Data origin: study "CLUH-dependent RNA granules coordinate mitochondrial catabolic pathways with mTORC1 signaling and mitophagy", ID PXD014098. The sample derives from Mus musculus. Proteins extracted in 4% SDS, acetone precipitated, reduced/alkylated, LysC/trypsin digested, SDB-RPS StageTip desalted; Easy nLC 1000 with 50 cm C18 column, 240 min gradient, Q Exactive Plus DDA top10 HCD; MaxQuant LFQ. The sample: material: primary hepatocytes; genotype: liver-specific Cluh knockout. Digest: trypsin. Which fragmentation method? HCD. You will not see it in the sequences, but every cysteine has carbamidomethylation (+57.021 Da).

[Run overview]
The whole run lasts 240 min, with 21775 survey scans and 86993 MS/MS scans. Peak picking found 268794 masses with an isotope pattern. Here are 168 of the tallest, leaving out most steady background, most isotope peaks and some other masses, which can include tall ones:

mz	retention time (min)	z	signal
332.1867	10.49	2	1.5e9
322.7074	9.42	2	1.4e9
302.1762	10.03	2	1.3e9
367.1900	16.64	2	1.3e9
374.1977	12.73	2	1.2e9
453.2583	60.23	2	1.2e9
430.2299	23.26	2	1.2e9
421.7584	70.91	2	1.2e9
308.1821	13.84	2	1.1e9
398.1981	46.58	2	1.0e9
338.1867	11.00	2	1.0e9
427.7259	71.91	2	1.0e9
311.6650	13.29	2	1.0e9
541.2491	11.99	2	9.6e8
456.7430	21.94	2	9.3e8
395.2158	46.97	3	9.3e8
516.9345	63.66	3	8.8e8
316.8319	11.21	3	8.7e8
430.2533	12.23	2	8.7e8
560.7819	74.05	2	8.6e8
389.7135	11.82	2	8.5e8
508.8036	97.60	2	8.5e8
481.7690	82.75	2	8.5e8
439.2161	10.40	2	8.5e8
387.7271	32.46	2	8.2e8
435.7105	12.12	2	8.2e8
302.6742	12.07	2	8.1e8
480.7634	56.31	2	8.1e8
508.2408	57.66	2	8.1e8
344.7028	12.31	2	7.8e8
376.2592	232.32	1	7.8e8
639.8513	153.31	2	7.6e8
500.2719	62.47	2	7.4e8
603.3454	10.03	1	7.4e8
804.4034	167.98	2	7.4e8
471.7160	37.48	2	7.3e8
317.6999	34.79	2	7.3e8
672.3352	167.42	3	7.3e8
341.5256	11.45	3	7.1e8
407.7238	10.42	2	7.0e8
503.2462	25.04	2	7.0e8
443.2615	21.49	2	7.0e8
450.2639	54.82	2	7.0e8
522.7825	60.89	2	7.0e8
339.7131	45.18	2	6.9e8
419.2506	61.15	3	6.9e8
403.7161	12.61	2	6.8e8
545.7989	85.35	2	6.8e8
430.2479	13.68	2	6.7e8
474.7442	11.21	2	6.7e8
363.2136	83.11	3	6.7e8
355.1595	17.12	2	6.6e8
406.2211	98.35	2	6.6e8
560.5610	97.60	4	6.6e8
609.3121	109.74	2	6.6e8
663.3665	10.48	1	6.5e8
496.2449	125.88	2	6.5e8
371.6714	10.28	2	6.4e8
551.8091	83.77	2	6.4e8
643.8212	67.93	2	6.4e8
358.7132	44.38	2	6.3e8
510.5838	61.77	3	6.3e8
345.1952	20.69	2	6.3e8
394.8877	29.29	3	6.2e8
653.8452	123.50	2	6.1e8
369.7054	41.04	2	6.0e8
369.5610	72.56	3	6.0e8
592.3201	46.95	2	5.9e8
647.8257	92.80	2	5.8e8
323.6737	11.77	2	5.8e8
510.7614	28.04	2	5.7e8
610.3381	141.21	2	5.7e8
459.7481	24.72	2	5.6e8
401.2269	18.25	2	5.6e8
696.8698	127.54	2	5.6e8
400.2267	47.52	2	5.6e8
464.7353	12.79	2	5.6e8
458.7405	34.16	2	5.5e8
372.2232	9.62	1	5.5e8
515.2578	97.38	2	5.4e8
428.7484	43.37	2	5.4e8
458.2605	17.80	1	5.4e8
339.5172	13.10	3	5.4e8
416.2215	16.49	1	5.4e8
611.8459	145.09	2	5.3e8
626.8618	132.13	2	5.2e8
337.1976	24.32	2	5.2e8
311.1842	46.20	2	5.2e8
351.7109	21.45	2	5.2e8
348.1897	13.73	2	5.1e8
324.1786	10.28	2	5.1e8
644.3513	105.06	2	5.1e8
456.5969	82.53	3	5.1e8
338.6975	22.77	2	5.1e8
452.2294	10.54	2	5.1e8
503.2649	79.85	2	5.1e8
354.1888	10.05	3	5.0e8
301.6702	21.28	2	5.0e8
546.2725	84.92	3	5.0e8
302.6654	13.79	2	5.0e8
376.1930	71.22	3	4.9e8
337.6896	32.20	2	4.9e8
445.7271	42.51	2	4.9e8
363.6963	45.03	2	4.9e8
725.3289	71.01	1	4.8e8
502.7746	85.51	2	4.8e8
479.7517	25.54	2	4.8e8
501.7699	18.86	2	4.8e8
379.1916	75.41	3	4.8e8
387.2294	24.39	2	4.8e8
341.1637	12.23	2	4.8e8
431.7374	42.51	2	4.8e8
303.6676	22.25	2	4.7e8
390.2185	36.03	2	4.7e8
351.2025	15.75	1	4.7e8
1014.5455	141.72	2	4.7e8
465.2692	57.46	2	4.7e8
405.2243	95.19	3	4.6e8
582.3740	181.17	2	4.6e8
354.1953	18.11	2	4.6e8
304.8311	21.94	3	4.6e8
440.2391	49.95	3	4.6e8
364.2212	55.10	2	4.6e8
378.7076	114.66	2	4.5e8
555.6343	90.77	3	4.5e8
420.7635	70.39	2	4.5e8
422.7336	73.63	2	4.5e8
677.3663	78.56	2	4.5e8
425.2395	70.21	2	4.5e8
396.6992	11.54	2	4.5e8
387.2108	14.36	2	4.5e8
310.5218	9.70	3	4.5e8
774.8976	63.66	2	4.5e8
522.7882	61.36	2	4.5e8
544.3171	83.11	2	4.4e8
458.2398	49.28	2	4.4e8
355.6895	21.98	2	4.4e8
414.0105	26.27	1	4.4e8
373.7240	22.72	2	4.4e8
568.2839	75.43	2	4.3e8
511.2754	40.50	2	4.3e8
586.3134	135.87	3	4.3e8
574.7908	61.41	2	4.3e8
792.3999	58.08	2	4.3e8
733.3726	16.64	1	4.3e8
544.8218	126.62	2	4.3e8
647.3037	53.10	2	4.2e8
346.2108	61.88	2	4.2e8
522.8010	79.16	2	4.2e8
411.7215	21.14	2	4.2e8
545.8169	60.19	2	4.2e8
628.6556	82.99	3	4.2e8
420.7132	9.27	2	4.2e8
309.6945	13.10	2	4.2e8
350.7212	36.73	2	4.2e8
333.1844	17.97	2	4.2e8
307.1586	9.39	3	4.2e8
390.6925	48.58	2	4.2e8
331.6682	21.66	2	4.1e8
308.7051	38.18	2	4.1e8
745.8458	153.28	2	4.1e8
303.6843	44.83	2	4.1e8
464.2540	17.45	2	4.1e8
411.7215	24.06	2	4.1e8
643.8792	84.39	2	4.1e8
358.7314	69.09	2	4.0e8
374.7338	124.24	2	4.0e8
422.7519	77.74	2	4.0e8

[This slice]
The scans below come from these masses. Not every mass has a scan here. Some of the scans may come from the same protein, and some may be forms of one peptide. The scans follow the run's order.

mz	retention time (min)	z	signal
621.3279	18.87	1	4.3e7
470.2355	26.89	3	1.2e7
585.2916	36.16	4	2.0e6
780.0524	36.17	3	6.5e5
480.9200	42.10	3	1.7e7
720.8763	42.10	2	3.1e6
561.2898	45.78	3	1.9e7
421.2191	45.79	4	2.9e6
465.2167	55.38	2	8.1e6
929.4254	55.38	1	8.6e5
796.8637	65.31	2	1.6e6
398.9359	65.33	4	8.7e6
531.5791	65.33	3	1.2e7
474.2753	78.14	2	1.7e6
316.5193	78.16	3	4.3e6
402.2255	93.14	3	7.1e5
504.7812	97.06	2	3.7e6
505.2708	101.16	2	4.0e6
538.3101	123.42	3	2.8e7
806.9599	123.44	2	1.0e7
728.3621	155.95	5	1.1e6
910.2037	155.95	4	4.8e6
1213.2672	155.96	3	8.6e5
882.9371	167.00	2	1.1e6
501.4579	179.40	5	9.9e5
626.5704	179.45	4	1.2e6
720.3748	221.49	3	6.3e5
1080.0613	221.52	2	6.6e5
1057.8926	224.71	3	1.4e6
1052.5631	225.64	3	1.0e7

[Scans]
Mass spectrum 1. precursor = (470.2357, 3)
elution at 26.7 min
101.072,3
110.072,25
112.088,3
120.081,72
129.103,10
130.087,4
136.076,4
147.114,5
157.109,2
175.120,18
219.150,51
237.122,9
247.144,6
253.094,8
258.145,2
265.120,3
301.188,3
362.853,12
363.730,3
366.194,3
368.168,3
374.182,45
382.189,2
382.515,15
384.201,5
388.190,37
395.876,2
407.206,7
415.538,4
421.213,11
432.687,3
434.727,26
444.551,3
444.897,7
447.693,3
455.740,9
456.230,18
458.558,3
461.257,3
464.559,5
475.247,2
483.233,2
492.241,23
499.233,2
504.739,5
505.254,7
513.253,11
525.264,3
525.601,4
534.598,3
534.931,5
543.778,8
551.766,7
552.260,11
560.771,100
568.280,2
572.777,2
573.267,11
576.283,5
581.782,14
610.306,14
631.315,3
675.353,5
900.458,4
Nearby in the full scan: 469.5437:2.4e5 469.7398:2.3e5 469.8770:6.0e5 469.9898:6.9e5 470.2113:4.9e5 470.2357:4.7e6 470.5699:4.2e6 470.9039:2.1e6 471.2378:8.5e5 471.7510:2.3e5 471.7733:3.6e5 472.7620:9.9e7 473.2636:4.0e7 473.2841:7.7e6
Proposed sequence: none found

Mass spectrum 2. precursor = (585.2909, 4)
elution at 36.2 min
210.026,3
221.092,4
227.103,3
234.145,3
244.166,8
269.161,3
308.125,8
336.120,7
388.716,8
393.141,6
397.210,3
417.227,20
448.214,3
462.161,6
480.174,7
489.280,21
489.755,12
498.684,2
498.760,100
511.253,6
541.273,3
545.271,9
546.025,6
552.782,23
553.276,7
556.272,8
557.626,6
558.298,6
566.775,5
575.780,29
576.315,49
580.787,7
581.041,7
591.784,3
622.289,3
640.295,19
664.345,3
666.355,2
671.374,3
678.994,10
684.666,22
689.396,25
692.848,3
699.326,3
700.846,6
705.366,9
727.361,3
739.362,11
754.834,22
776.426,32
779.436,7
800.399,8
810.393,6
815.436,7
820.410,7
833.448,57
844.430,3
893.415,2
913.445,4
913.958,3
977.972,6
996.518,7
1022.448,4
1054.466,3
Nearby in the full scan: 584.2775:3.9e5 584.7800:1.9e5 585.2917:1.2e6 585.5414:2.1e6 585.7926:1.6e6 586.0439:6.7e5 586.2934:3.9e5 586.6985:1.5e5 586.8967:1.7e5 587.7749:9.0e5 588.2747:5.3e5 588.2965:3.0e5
Proposed sequence: GTKPEGETEVKKDEAVENYSK (99%)
Fragment assignments: y2 234.15; b3-H2O 269.16; y3 397.21; y4 511.25; p-H2O⁴⁺ 580.79; p-NH3⁴⁺ 581.04; y10²⁺ 591.78; y5-H2O 622.29; y5 640.30; y18³⁺ 684.67; b7 699.33; y12²⁺ 705.37; y19³⁺ 727.36; y6 739.36; b15²⁺ 800.40; y7 810.39; y14²⁺ 820.41; y16²⁺ 913.45; y17²⁺ 977.97; y9 1054.47

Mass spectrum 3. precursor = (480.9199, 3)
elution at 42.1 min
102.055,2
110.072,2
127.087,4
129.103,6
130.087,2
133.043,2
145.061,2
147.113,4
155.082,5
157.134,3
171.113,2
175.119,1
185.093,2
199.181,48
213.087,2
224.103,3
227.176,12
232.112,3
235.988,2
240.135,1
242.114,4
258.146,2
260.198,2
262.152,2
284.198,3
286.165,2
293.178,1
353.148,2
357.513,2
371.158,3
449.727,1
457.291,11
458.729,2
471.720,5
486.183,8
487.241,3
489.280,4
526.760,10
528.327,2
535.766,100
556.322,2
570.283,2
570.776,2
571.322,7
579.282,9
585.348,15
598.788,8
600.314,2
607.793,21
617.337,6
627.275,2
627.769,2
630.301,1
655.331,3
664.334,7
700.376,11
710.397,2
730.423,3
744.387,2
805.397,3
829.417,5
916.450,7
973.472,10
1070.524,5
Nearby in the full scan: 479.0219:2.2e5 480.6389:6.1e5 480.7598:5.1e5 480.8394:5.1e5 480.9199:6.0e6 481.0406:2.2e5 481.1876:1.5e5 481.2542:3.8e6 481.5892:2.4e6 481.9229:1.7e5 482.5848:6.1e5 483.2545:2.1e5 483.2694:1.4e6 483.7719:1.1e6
Proposed sequence: LLGSPGSEDGAPRGK (99%)
Fragment assignments: Imm-E 102.06; internal PG-CO 127.09; y1-H2O 129.10; y1-NH3 130.09; internal GS 145.06; y1 147.11; internal PG 155.08; internal LG 171.11; internal SP 185.09; a2 199.18; internal GSP-H2O 224.10; b2 227.18; internal LGS-H2O 240.14; internal GSP 242.11; internal LGS 258.15; b3 284.20; y6²⁺ 293.18; internal PGSE 371.16; y9-H2O²⁺ 449.73; y4 457.29; y9²⁺ 458.73; internal PGSED 486.18; y10²⁺ 487.24; y11-H2O²⁺ 526.76; y5 528.33; y11²⁺ 535.77; y12²⁺ 579.28; y6 585.35; y13-H2O²⁺ 598.79; y13²⁺ 607.79; y14-H2O²⁺ 655.33; y14²⁺ 664.33; y7 700.38; y8 829.42; y9 916.45; y10 973.47; y11 1070.52

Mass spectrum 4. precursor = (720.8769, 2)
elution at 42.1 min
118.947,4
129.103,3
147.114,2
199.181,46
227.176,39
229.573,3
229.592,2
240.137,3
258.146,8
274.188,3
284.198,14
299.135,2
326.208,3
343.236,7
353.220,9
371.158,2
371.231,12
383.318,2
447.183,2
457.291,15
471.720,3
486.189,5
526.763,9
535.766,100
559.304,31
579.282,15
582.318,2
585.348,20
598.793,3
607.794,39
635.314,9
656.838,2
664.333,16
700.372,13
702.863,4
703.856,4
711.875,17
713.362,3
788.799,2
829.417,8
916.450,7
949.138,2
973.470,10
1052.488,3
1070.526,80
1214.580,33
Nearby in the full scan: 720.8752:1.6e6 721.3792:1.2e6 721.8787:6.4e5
The same neutral mass as scan 3, at another charge and at about the same time. Shared peaks include scan 3's y8, y9, y10, y11, y11²⁺, y12²⁺, y13²⁺ and y14²⁺.
Proposed sequence: LLGSPGSEDGAPRGK (99%)
Fragment assignments: y1-H2O 129.10; y1 147.11; a2 199.18; b2 227.18; internal LGS-H2O 240.14; internal LGS 258.15; b3 284.20; internal GSPG 299.14; a4 343.24; b4-H2O 353.22; internal PGSE 371.16; b4 371.23; y4 457.29; y11-H2O²⁺ 526.76; y11²⁺ 535.77; y12²⁺ 579.28; y6 585.35; y13-H2O²⁺ 598.79; y13²⁺ 607.79; y14²⁺ 664.33; y7 700.37; p-H2O²⁺ 711.88; y8 829.42; y9 916.45; y10 973.47; y11 1070.53; y13 1214.58

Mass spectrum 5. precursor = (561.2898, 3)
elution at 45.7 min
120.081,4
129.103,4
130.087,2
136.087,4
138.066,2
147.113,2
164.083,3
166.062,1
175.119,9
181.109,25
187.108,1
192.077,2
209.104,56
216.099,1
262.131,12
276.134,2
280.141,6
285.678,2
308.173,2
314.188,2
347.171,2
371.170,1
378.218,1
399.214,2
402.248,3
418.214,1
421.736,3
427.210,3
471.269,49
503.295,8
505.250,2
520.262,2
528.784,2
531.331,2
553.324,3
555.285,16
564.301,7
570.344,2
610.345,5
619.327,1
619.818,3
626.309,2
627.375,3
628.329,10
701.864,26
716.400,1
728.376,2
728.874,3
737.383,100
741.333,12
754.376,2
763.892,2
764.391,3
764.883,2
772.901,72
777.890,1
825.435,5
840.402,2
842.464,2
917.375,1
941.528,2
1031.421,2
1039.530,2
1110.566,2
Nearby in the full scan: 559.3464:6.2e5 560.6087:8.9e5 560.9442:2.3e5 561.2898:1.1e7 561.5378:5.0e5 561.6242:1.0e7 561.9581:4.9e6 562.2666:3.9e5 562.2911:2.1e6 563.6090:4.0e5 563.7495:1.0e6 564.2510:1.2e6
Proposed sequence: HAAFQADVSQGPAARR (99%)
Fragment assignments: Imm-F 120.08; y1 175.12; a2 181.11; internal VS 187.11; b2 209.10; internal SQ 216.10; b3-H2O 262.13; internal FQ 276.13; b3 280.14; y5²⁺ 285.68; y6²⁺ 314.19; internal AFQ 347.17; b7²⁺ 371.17; y7²⁺ 378.22; a4 399.21; y8²⁺ 421.74; b4 427.21; y9²⁺ 471.27; y10²⁺ 528.78; y5-NH3 553.32; p-H2O³⁺ 555.29; y11²⁺ 564.30; y5 570.34; y6-NH3 610.35; y12-H2O²⁺ 619.33; y12-NH3²⁺ 619.82; b6 626.31; y6 627.38; y12²⁺ 628.33; y13²⁺ 701.86; y14-H2O²⁺ 728.38; y14-NH3²⁺ 728.87; y14²⁺ 737.38; b7 741.33; b15²⁺ 754.38; y15-H2O²⁺ 763.89; y15-NH3²⁺ 764.39; y15²⁺ 772.90; y8-NH3 825.44; b8 840.40; y8 842.46; y9 941.53; y10-NH3 1039.53; y11-NH3 1110.57

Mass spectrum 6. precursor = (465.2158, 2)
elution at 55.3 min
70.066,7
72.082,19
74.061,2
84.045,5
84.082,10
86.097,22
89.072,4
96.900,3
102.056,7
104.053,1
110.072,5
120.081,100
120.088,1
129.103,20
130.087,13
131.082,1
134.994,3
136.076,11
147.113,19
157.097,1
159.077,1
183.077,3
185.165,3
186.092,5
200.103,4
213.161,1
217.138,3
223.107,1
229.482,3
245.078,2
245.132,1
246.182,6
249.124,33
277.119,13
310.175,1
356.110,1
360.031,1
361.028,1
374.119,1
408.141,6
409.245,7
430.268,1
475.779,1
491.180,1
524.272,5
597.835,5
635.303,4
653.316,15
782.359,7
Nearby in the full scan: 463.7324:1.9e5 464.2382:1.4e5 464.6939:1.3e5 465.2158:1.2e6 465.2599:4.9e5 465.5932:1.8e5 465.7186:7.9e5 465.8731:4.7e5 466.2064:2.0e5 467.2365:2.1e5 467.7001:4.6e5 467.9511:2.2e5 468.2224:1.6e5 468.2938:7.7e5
Proposed sequence: FEEDYVK (99%)
Fragment assignments: Imm-V 72.08; Imm-E-H2O 84.05; Imm-K-NH3 84.08; Imm-E 102.06; Imm-F 120.08; y1-H2O 129.10; y1-NH3 130.09; Imm-Y 136.08; y1 147.11; internal ED 245.08; y2 246.18; a2 249.12; b2 277.12; internal EED-H2O 356.11; internal EED 374.12; internal EDY 408.14; y3 409.25; y4 524.27; y5-H2O 635.30; y5 653.32; y6 782.36

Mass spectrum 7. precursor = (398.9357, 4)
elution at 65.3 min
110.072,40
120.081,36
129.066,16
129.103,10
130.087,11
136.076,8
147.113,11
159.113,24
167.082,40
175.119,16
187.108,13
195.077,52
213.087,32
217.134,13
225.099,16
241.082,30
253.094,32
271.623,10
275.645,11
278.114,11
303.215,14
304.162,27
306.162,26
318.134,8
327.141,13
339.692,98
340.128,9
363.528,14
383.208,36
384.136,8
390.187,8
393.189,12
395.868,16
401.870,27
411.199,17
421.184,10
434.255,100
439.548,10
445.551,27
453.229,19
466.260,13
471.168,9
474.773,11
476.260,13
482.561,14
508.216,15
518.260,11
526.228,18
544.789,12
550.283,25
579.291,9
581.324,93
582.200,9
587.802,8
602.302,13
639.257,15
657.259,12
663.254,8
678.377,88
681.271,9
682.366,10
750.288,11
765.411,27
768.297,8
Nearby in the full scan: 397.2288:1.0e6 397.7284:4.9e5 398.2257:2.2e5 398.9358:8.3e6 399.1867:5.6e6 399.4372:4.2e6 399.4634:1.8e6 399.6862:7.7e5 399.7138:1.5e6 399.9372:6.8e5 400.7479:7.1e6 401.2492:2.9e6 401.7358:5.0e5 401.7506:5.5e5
Proposed sequence: EEMDHSVSPFMRK (99%)
Fragment assignments: Imm-H 110.07; Imm-F 120.08; y1-H2O 129.10; y1-NH3 130.09; y1 147.11; internal SV-CO 159.11; internal SV 187.11; internal HS 225.10; b2-H2O 241.08; internal DH 253.09; y2 303.22; y5²⁺ 339.69; internal DHS 340.13; y9³⁺ 363.53; y6²⁺ 383.21; internal MDH 384.14; y10³⁺ 401.87; internal HSVS 411.20; y3 434.26; y11³⁺ 445.55; internal MDHS 471.17; y8²⁺ 476.26; y9²⁺ 544.79; y4 581.32; y10²⁺ 602.30; y5 678.38; y6 765.41

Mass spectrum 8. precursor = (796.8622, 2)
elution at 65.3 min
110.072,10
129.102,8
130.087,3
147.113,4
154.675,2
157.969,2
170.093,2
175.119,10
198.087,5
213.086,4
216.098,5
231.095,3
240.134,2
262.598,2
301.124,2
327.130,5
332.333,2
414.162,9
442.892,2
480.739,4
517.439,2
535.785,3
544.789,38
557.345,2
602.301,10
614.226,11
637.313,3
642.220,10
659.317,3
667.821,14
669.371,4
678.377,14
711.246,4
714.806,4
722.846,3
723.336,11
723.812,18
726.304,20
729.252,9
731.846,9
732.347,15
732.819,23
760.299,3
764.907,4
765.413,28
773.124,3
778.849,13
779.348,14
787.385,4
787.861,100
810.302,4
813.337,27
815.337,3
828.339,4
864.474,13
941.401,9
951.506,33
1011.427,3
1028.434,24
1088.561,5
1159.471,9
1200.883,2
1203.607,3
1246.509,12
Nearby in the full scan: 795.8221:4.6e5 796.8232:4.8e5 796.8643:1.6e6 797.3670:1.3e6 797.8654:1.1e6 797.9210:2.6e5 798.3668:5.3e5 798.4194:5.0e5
The same neutral mass as scan 7, at another charge and at about the same time. Recurring here: scan 7's y1, y5, y6, y9²⁺ and y10²⁺.
Proposed sequence: EEMDHSVSPFMRK (99%)
Fragment assignments: Imm-H 110.07; y1-H2O 129.10; y1-NH3 130.09; y1 147.11; a2 231.10; y9-H2O²⁺ 535.79; y9²⁺ 544.79; y10²⁺ 602.30; a5 614.23; b5 642.22; y11²⁺ 667.82; y5 678.38; b6-H2O 711.25; b12-H2O²⁺ 714.81; y12-H2O²⁺ 723.34; b12²⁺ 723.81; b6 729.25; y12²⁺ 732.35; y6 765.41; p-H2O²⁺ 787.86; b7-H2O 810.30; y7 864.47; y8 951.51; y9 1088.56; b10 1159.47; y10 1203.61

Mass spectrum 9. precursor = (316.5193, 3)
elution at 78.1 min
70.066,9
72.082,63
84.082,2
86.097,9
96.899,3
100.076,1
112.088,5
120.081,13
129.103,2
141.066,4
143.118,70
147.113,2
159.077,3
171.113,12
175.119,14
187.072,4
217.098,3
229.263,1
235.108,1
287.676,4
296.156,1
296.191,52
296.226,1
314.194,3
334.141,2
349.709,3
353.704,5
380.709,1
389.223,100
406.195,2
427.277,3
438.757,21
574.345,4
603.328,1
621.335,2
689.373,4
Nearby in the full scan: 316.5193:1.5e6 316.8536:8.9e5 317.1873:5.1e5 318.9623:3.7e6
Proposed sequence: AVADFLRR (99%)
Fragment assignments: Imm-V 72.08; Imm-L/I 86.10; Imm-R-NH3 112.09; Imm-F 120.08; a2 143.12; internal AD-CO 159.08; b2 171.11; y1 175.12; internal AD 187.07; y4-NH3²⁺ 287.68; y4²⁺ 296.19; y2-NH3 314.19; internal ADF 334.14; y5²⁺ 353.70; y6-NH3²⁺ 380.71; y6²⁺ 389.22; y3-NH3 427.28; y7²⁺ 438.76; y4-NH3 574.35; y5-NH3 689.37

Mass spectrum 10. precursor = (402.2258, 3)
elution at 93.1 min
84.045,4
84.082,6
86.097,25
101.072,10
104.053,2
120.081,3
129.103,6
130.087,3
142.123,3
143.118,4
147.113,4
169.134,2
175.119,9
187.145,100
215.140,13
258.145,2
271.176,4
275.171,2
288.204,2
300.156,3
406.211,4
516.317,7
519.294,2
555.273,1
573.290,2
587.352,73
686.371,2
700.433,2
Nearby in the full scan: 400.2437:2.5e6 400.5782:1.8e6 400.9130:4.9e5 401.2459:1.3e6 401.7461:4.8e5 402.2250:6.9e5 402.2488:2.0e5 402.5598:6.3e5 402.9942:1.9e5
Proposed sequence: TDKLDLLMQK (99%)
Fragment assignments: Imm-Q-NH3 84.05; Imm-K-NH3 84.08; Imm-L/I 86.10; Imm-Q 101.07; Imm-M 104.05; y1-H2O 129.10; y1-NH3 130.09; y1 147.11; y2-NH3 258.15; y2 275.17; y3 406.21; y4 519.29; b5-H2O 555.27; b5 573.29; b6 686.37

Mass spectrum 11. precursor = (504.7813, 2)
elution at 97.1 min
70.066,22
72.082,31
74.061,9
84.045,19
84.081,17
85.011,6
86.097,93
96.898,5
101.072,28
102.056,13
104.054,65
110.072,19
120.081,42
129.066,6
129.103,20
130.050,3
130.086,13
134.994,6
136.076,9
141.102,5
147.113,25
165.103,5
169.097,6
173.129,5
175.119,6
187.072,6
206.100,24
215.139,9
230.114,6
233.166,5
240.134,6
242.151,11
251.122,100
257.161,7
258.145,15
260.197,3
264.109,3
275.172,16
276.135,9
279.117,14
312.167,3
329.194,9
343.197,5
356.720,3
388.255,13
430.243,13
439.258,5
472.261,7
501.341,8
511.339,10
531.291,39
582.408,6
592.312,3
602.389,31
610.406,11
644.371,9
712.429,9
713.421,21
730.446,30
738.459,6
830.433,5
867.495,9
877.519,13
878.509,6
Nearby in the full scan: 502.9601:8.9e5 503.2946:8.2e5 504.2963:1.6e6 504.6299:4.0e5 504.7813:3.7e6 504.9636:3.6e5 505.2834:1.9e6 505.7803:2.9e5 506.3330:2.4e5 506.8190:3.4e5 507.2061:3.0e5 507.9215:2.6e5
Proposed sequence: MFQTLIQK (99%)
Fragment assignments: Imm-T 74.06; Imm-Q-NH3 84.05; Imm-K-NH3 84.08; Imm-L/I 86.10; Imm-Q 101.07; Imm-M 104.05; Imm-F 120.08; y1-H2O 129.10; y1-NH3 130.09; y1 147.11; internal TL 215.14; internal QT 230.11; internal IQ 242.15; a2 251.12; y2-H2O 257.16; y2-NH3 258.15; y2 275.17; internal FQ 276.14; b2 279.12; internal QTL 343.20; y6-H2O²⁺ 356.72; y3 388.26; y7²⁺ 439.26; y4 501.34; y5 602.39; y6-H2O 712.43; y6-NH3 713.42; y6 730.45; y7 877.52

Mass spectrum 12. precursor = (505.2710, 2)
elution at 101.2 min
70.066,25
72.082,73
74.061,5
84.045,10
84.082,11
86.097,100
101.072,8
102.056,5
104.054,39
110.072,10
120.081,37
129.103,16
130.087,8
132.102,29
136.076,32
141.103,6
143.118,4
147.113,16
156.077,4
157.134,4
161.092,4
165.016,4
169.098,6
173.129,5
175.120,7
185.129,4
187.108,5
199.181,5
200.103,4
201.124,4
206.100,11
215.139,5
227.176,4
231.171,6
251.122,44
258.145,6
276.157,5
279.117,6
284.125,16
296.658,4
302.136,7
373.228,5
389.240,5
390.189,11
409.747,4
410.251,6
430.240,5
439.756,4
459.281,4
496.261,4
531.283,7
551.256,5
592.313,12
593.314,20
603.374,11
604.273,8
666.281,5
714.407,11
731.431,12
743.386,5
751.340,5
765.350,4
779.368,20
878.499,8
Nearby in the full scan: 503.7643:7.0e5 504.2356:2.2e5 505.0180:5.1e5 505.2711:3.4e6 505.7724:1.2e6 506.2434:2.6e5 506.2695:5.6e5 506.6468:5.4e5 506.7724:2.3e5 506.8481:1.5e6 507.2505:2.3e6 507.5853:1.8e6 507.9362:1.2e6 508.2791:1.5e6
Compared with scan 11, this peptide measures about 0.98 Da heavier. Shared peaks include scan 11's b2 and y1. Moved by the same mass: scan 11's y2 to 276.16, y3 to 389.24, y5 to 603.37, y6 to 731.43, y7 to 878.50.
Proposed sequence: MFQTLIQ(deam)K (80%)
Fragment assignments: Imm-T 74.06; Imm-Q-NH3 84.05; Imm-K-NH3 84.08; Imm-L/I 86.10; Imm-Q 101.07; Imm-M 104.05; Imm-F 120.08; y1-H2O 129.10; y1-NH3 130.09; y1 147.11; internal LI-CO 199.18; internal TL 215.14; internal LI 227.18; a2 251.12; y2-H2O 258.15; y2 276.16; b2 279.12; y3 389.24; y7²⁺ 439.76; y5 603.37; y6-NH3 714.41; y6 731.43; y7 878.50

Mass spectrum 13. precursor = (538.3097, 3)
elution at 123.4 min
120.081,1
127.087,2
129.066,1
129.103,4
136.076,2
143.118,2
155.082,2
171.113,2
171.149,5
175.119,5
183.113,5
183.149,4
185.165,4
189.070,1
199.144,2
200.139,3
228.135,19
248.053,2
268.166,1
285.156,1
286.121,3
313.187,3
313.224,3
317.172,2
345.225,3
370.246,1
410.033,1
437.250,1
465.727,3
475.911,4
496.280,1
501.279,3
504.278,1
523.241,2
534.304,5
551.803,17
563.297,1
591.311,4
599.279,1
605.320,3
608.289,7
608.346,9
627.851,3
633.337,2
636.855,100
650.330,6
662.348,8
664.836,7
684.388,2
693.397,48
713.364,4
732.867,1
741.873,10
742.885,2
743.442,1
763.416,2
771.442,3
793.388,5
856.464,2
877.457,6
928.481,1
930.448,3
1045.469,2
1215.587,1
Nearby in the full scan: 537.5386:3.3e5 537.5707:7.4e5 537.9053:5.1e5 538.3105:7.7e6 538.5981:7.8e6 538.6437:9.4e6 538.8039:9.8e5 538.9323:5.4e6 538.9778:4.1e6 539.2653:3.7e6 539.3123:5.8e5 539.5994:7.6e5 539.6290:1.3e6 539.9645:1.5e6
Proposed sequence: AGVIGLTQTAARELGR (99%)
Fragment assignments: b2 129.07; internal IG-CO 143.12; internal IG 171.11; y1 175.12; a3 200.14; b3 228.14; y3 345.23; y8²⁺ 437.25; y9²⁺ 501.28; y10²⁺ 551.80; y11²⁺ 608.35; y12-H2O²⁺ 627.85; y12²⁺ 636.86; y13²⁺ 693.40; y15²⁺ 771.44; y8-NH3 856.46
Looks chimeric with: MGPLGLDHMASSIER, 3+, precursor 538.60. Ions: b2 189.07; b3 286.12; y4 504.28; y5 591.31; y6 662.35; y7 793.39; y8 930.45; y9 1045.47; y11 1215.59

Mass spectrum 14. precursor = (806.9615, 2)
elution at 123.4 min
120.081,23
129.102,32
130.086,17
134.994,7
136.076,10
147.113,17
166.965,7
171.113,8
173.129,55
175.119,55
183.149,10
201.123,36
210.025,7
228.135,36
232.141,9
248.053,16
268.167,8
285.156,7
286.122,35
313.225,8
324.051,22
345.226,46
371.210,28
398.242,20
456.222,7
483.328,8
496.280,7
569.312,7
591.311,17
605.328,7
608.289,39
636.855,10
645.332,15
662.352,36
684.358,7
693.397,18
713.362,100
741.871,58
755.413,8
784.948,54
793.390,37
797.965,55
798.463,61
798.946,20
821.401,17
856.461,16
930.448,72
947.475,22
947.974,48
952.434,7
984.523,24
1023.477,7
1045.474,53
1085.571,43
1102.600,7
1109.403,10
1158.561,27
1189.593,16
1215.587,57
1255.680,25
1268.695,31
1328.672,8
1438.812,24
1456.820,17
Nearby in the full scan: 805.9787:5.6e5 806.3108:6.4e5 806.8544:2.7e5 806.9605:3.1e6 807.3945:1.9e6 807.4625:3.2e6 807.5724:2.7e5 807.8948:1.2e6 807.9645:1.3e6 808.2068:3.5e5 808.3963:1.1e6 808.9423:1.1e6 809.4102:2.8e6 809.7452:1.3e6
The same neutral mass as scan 13, at another charge and at about the same time. Recurring here: that scan's b3, y1, y3, y12²⁺ and y13²⁺.
Proposed sequence: AGVIGLTQTAARELGR (90%)
Fragment assignments: y1 175.12; b3 228.14; y2 232.14; y3 345.23; b5 398.24; y12²⁺ 636.86; y13²⁺ 693.40; y7-NH3 755.41; y8-NH3 856.46; y9-NH3 984.52; y10-NH3 1085.57; y10 1102.60; y12-NH3 1255.68; b13 1268.70; b15 1438.81

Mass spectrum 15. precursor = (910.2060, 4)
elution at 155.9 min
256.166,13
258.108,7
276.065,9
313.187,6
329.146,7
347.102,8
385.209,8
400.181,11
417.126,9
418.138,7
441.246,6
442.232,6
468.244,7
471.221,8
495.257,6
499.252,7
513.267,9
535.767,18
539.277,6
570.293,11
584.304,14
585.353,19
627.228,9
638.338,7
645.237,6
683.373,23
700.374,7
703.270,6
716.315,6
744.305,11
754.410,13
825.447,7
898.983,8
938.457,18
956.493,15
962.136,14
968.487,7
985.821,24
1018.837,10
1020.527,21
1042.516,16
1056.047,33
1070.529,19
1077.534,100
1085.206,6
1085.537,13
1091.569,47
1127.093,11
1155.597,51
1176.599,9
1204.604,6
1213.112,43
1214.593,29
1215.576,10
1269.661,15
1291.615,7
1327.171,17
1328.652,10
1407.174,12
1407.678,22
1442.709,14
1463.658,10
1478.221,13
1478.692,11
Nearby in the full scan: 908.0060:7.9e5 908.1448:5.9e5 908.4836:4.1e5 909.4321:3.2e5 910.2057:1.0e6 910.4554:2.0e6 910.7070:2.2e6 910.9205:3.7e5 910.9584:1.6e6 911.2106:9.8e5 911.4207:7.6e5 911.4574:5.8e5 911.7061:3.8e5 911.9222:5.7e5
Against scan 4, this peptide measures about 2197.06 Da heavier. Recurring here: scan 4's y6, y7, y11, y11²⁺ and y13.
Proposed sequence: LAAEGAAVAACDLDGAAAQDTVRLLGSPGSEDGAPRGK (99%)
Fragment assignments: b3 256.17; internal AEG 258.11; internal CD 276.07; internal AAVA 313.19; internal AAEG 329.15; internal ACD 347.10; b4 385.21; internal AACD 418.14; b5 442.23; b6-H2O 495.26; b6 513.27; y11²⁺ 535.77; b7 584.30; y6 585.35; b8 683.37; y7 700.37; b9 754.41; b10 825.45; y18²⁺ 898.98; y28³⁺ 938.46; y19²⁺ 956.49; y29³⁺ 962.14; y30³⁺ 985.82; y31³⁺ 1018.84; y20²⁺ 1020.53; y32³⁺ 1042.52; y21²⁺ 1056.05; y11 1070.53; y34³⁺ 1085.21; y34³⁺ 13C 1085.54; y22²⁺ 1091.57; y23²⁺ 1127.09; y24²⁺ 1155.60; y25-NH3²⁺ 1204.60; y25²⁺ 1213.11; y13 1214.59; y26²⁺ 1269.66; y27²⁺ 1327.17; y28²⁺ 1407.17; y28²⁺ 13C 1407.68; y29²⁺ 1442.71; y30²⁺ 1478.22

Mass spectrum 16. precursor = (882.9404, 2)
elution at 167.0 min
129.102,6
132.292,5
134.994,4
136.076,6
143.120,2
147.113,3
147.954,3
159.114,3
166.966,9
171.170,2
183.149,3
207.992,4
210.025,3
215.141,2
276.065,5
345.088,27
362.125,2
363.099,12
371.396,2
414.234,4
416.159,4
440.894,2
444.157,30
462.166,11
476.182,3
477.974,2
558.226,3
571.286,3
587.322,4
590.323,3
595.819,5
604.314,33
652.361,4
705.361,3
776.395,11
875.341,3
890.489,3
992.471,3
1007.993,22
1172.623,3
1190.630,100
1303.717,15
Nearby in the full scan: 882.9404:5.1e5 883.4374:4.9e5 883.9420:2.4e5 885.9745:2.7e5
Proposed sequence: CN(deam)SVLPGFIATPMTQK (99%)
Fragment assignments: y1-H2O 129.10; y1 147.11; b2 276.07; b3-H2O 345.09; b3 363.10; b4-H2O 444.16; b4 462.17; b5-NH3 558.23; internal PGFIAT 587.32; y11²⁺ 595.82; y5 604.31; y12²⁺ 652.36; y6 705.36; y7 776.40; y11-H2O 1172.62; y11 1190.63; y12 1303.72

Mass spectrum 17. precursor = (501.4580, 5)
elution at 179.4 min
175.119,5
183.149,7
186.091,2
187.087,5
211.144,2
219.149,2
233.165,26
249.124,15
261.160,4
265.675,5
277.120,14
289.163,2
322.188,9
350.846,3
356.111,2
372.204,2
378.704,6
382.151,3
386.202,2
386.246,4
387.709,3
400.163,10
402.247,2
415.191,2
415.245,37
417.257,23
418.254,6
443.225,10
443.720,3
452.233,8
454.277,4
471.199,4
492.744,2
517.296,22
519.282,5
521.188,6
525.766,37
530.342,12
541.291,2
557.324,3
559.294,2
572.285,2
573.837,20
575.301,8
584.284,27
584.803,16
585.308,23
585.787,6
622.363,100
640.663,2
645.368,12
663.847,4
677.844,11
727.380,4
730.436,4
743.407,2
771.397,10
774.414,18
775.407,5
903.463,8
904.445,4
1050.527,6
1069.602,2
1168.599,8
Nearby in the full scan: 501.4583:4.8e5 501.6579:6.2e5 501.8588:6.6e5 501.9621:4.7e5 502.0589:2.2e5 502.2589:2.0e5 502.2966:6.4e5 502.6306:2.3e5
Proposed sequence: LAHFDPRVTMWVFEEDIGGRK (99%)
Fragment assignments: y5²⁺ 265.68; b3 322.19; y9³⁺ 350.85; y7-H2O²⁺ 378.70; y7²⁺ 387.71; internal HFD 400.16; y4 417.26; y8-H2O²⁺ 443.23; y8-NH3²⁺ 443.72; y8²⁺ 452.23; internal PRVT 454.28; internal AHFD 471.20; b9²⁺ 519.28; internal FEED 521.19; y9²⁺ 525.77; y5 530.34; y10²⁺ 575.30; b5 584.28; b10²⁺ 584.80; y16³⁺ 640.66; y6 645.37; b11²⁺ 677.84; b12²⁺ 727.38; internal PRVTMW 771.40; y7 774.41; y8 903.46; y9 1050.53; b10 1168.60

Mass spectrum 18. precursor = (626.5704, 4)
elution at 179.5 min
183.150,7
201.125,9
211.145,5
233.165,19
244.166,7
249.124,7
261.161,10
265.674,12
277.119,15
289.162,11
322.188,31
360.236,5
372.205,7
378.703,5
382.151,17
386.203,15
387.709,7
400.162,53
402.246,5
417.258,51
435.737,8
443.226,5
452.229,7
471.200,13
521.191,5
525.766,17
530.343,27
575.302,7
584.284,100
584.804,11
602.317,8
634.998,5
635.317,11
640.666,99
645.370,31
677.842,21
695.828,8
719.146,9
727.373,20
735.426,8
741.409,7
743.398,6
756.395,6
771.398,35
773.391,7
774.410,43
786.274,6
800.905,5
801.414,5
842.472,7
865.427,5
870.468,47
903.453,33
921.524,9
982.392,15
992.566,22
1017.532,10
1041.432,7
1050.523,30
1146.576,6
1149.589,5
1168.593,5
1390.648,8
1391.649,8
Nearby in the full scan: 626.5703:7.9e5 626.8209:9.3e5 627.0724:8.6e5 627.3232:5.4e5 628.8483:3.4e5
Same neutral mass as scan 17, in a different charge state and at about the same time. Shared peaks include that scan's y7, y7²⁺, y8, y8²⁺, y9, y9²⁺, y10²⁺ and y16³⁺.
Proposed sequence: LAHFDPRVTMWVFEEDIGGRK (99%)
Fragment assignments: internal VT 201.13; internal FE-CO 249.12; y5²⁺ 265.67; internal FE 277.12; b3 322.19; y3 360.24; y7-H2O²⁺ 378.70; y7²⁺ 387.71; internal HFD 400.16; y4 417.26; y8-H2O²⁺ 443.23; y8²⁺ 452.23; internal AHFD 471.20; internal FEED 521.19; y9²⁺ 525.77; y5 530.34; y10²⁺ 575.30; b5 584.28; b10²⁺ 584.80; y16³⁺ 640.67; y6 645.37; b11²⁺ 677.84; b12²⁺ 727.37; y7-H2O 756.40; internal PRVTMW 771.40; y7 774.41; b13²⁺ 800.91; b13²⁺ 13C 801.41; b14²⁺ 865.43; y8 903.45; y9 1050.52; y10 1149.59; b10 1168.59

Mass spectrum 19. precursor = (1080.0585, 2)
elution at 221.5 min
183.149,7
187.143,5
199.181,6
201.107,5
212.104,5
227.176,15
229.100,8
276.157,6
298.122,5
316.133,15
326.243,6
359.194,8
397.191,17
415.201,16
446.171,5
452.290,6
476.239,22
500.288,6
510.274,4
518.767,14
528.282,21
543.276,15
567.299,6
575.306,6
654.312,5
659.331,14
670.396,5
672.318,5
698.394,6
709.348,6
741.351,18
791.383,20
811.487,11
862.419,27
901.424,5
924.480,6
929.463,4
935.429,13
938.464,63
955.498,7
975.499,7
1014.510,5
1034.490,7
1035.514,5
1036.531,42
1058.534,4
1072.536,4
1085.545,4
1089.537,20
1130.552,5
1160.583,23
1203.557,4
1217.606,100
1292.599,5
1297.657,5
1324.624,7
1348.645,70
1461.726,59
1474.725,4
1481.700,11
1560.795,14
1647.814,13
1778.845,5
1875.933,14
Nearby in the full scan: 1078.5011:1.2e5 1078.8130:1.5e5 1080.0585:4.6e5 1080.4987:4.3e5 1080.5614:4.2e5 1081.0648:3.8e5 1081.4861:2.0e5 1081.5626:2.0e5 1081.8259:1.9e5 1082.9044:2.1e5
Proposed sequence: LGIPMSVLMGANIASEVAEEK (99%)
Fragment assignments: internal PM-CO 201.11; internal PM 229.10; y2 276.16; internal PMS-H2O 298.12; internal PMS 316.13; internal PMSV 415.20; y4 476.24; y5 575.31; internal PMSVLM 659.33; a7 670.40; b7 698.39; y7 791.38; b8 811.49; y8 862.42; y18-H2O²⁺ 929.46; y18²⁺ 938.46; y9 975.50; y20-H2O²⁺ 1014.51; y10-NH3 1072.54; y10 1089.54; y11 1160.58; y12 1217.61; y13 1348.65; y14 1461.73; y15 1560.80; y16 1647.81; y17 1778.85; y18 1875.93

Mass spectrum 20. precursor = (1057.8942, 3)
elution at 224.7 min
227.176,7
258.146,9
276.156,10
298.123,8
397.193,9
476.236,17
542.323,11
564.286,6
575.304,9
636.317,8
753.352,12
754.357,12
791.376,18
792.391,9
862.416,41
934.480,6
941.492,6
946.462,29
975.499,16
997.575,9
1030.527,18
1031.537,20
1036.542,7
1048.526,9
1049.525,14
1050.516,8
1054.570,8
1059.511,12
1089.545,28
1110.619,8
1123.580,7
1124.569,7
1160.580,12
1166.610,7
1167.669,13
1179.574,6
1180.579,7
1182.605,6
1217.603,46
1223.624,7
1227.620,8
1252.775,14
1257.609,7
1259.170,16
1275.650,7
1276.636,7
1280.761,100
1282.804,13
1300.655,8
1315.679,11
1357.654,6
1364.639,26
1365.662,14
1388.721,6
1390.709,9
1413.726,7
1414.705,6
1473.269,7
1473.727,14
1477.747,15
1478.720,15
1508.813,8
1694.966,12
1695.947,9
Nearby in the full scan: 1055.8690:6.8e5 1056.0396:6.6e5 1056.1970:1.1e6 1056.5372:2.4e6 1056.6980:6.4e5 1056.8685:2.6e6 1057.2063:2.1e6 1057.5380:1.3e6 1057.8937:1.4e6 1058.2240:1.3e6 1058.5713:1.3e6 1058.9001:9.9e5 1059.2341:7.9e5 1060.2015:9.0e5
Relative to scan 19, the neutral mass is about 1012.56 Da heavier. Recurring here: that scan's y4, y5, y7, y8, y9, y10, y11 and y12.
Proposed sequence: LISEVIGERLGIPMSVLM(ox)GANIASEVAEEK (99%)
Fragment assignments: b2 227.18; y2-H2O 258.15; y2 276.16; y4 476.24; b5 542.32; y5 575.30; y7 791.38; y8 862.42; y18²⁺ 946.46; y9 975.50; b9 997.58; y10 1089.55; y11 1160.58; b11 1167.67; y12 1217.60; b12 1280.76; y25²⁺ 1315.68; y13 1364.64; y14-CH4SO 1413.73; y28²⁺ 1473.27; b16 1694.97

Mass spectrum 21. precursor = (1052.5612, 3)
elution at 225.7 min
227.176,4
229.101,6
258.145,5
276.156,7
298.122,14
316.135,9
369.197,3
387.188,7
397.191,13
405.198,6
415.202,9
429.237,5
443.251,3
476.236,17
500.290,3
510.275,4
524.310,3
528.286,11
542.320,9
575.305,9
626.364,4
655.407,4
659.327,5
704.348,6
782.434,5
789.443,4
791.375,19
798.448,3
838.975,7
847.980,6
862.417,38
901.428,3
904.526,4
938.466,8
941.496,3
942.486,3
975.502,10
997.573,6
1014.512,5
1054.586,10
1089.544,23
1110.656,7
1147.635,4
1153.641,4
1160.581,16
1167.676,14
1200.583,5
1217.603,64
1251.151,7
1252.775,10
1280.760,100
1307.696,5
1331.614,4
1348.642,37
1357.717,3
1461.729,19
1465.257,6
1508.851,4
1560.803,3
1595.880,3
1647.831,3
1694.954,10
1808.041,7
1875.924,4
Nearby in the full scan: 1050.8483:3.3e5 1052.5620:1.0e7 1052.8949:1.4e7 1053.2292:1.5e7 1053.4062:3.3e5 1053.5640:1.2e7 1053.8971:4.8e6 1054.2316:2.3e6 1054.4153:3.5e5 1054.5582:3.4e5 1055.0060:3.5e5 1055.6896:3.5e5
Relative to scan 20, this peptide measures about 16.00 Da lighter. Shared peaks include that scan's y4, y5, y7, y8, y9, y10, y11 and y12. Moved by the same mass, divided by the ion's charge: scan 20's y13 to 1348.64, y18²⁺ to 938.47, y25²⁺ to 1307.70, y28²⁺ to 1465.26.
Proposed sequence: LISEVIGERLGIPMSVLMGANIASEVAEEK (99%)
Fragment assignments: b2 227.18; internal PM 229.10; y2-H2O 258.15; y2 276.16; internal PMS-H2O 298.12; internal PMS 316.14; y3-H2O 387.19; y3 405.20; internal PMSV 415.20; internal ISEV 429.24; b4 443.25; y4 476.24; b5-H2O 524.31; internal PMSVL 528.29; b5 542.32; y5 575.31; b6 655.41; internal PMSVLM 659.33; y6 704.35; b15-H2O²⁺ 789.44; y7 791.38; b15²⁺ 798.45; b16-H2O²⁺ 838.98; b16²⁺ 847.98; y8 862.42; b17²⁺ 904.53; y18²⁺ 938.47; y9 975.50; b9 997.57; y20-H2O²⁺ 1014.51; y10 1089.54; b10 1110.66; b22²⁺ 1147.64; y11 1160.58; b11 1167.68; y12-NH3 1200.58; y12 1217.60; y24²⁺ 1251.15; b12 1280.76; y25²⁺ 1307.70; y13-NH3 1331.61; y13 1348.64; y14 1461.73; y28²⁺ 1465.26; b14 1508.85; y15 1560.80; b15 1595.88; y16 1647.83; b16 1694.95; b17 1808.04; y18 1875.92

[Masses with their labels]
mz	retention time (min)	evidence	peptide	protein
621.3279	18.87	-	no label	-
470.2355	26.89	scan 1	no label	-
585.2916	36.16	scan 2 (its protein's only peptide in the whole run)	GTKPEGETEVKKDEAVENYSK	Strbp (rests on one peptide)
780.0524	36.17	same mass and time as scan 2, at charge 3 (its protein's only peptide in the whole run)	GTKPEGETEVKKDEAVENYSK	Strbp (rests on one peptide)
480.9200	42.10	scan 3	LLGSPGSEDGAPRGK	Hsd17b8
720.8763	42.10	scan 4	LLGSPGSEDGAPRGK	Hsd17b8
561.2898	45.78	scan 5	HAAFQADVSQGPAARR	Hsd17b8
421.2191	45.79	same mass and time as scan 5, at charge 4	HAAFQADVSQGPAARR	Hsd17b8
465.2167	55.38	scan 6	FEEDYVK	Sult1d1
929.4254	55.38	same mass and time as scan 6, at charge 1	FEEDYVK	Sult1d1
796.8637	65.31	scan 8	EEMDHSVSPFMRK	Sult1d1
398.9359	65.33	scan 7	EEMDHSVSPFMRK	Sult1d1
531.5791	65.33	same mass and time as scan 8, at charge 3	EEMDHSVSPFMRK	Sult1d1
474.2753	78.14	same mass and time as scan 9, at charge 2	AVADFLRR	Cpb2
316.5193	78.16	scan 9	AVADFLRR	Cpb2
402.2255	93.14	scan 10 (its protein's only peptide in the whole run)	TDKLDLLMQK	Ddx24 (rests on one peptide)
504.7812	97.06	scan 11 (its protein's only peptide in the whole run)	MFQTLIQK	Atp5mj (rests on one peptide)
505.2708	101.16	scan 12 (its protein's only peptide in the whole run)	MFQTLIQ(deam)K (uncertain)	Atp5mj, if the peptide is right (rests on one peptide)
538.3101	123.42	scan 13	AGVIGLTQTAARELGR	Hsd17b8
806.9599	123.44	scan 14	AGVIGLTQTAARELGR	Hsd17b8
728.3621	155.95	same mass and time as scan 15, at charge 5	LAAEGAAVAACDLDGAAAQDTVRLLGSPGSEDGAPRGK	Hsd17b8
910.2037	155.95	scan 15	LAAEGAAVAACDLDGAAAQDTVRLLGSPGSEDGAPRGK	Hsd17b8
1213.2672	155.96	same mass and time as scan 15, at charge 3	LAAEGAAVAACDLDGAAAQDTVRLLGSPGSEDGAPRGK	Hsd17b8
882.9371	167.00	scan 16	CN(deam)SVLPGFIATPMTQK	Hsd17b8
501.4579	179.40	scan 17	LAHFDPRVTMWVFEEDIGGRK	Gpd1
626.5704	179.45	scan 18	LAHFDPRVTMWVFEEDIGGRK	Gpd1
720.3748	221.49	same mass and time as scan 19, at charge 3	LGIPMSVLMGANIASEVAEEK	Gpd1
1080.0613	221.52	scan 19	LGIPMSVLMGANIASEVAEEK	Gpd1
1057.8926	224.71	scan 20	LISEVIGERLGIPMSVLM(ox)GANIASEVAEEK	Gpd1
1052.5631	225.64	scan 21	LISEVIGERLGIPMSVLMGANIASEVAEEK	Gpd1

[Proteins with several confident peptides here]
- Scans 3, 4, 5, 13, 14, 15 and 16: 5 peptides of (3R)-3-hydroxyacyl-CoA dehydrogenase (Hsd17b8, P50171). These scans cover residues 29-82, 172-187 and 192-207 of its 259 residues.
- Scans 6, 7 and 8: 2 peptides of Sulfotransferase 1 family member D1 (Sult1d1, Q3UZZ6). These scans cover residues 246-258 and 276-282 of its 295 residues.
- Scans 17, 18, 19, 20 and 21: 3 peptides of Glycerol-3-phosphate dehydrogenase [NAD(+)], cytoplasmic (Gpd1, P13707). These scans cover residues 29-49 and 131-160 of its 349 residues.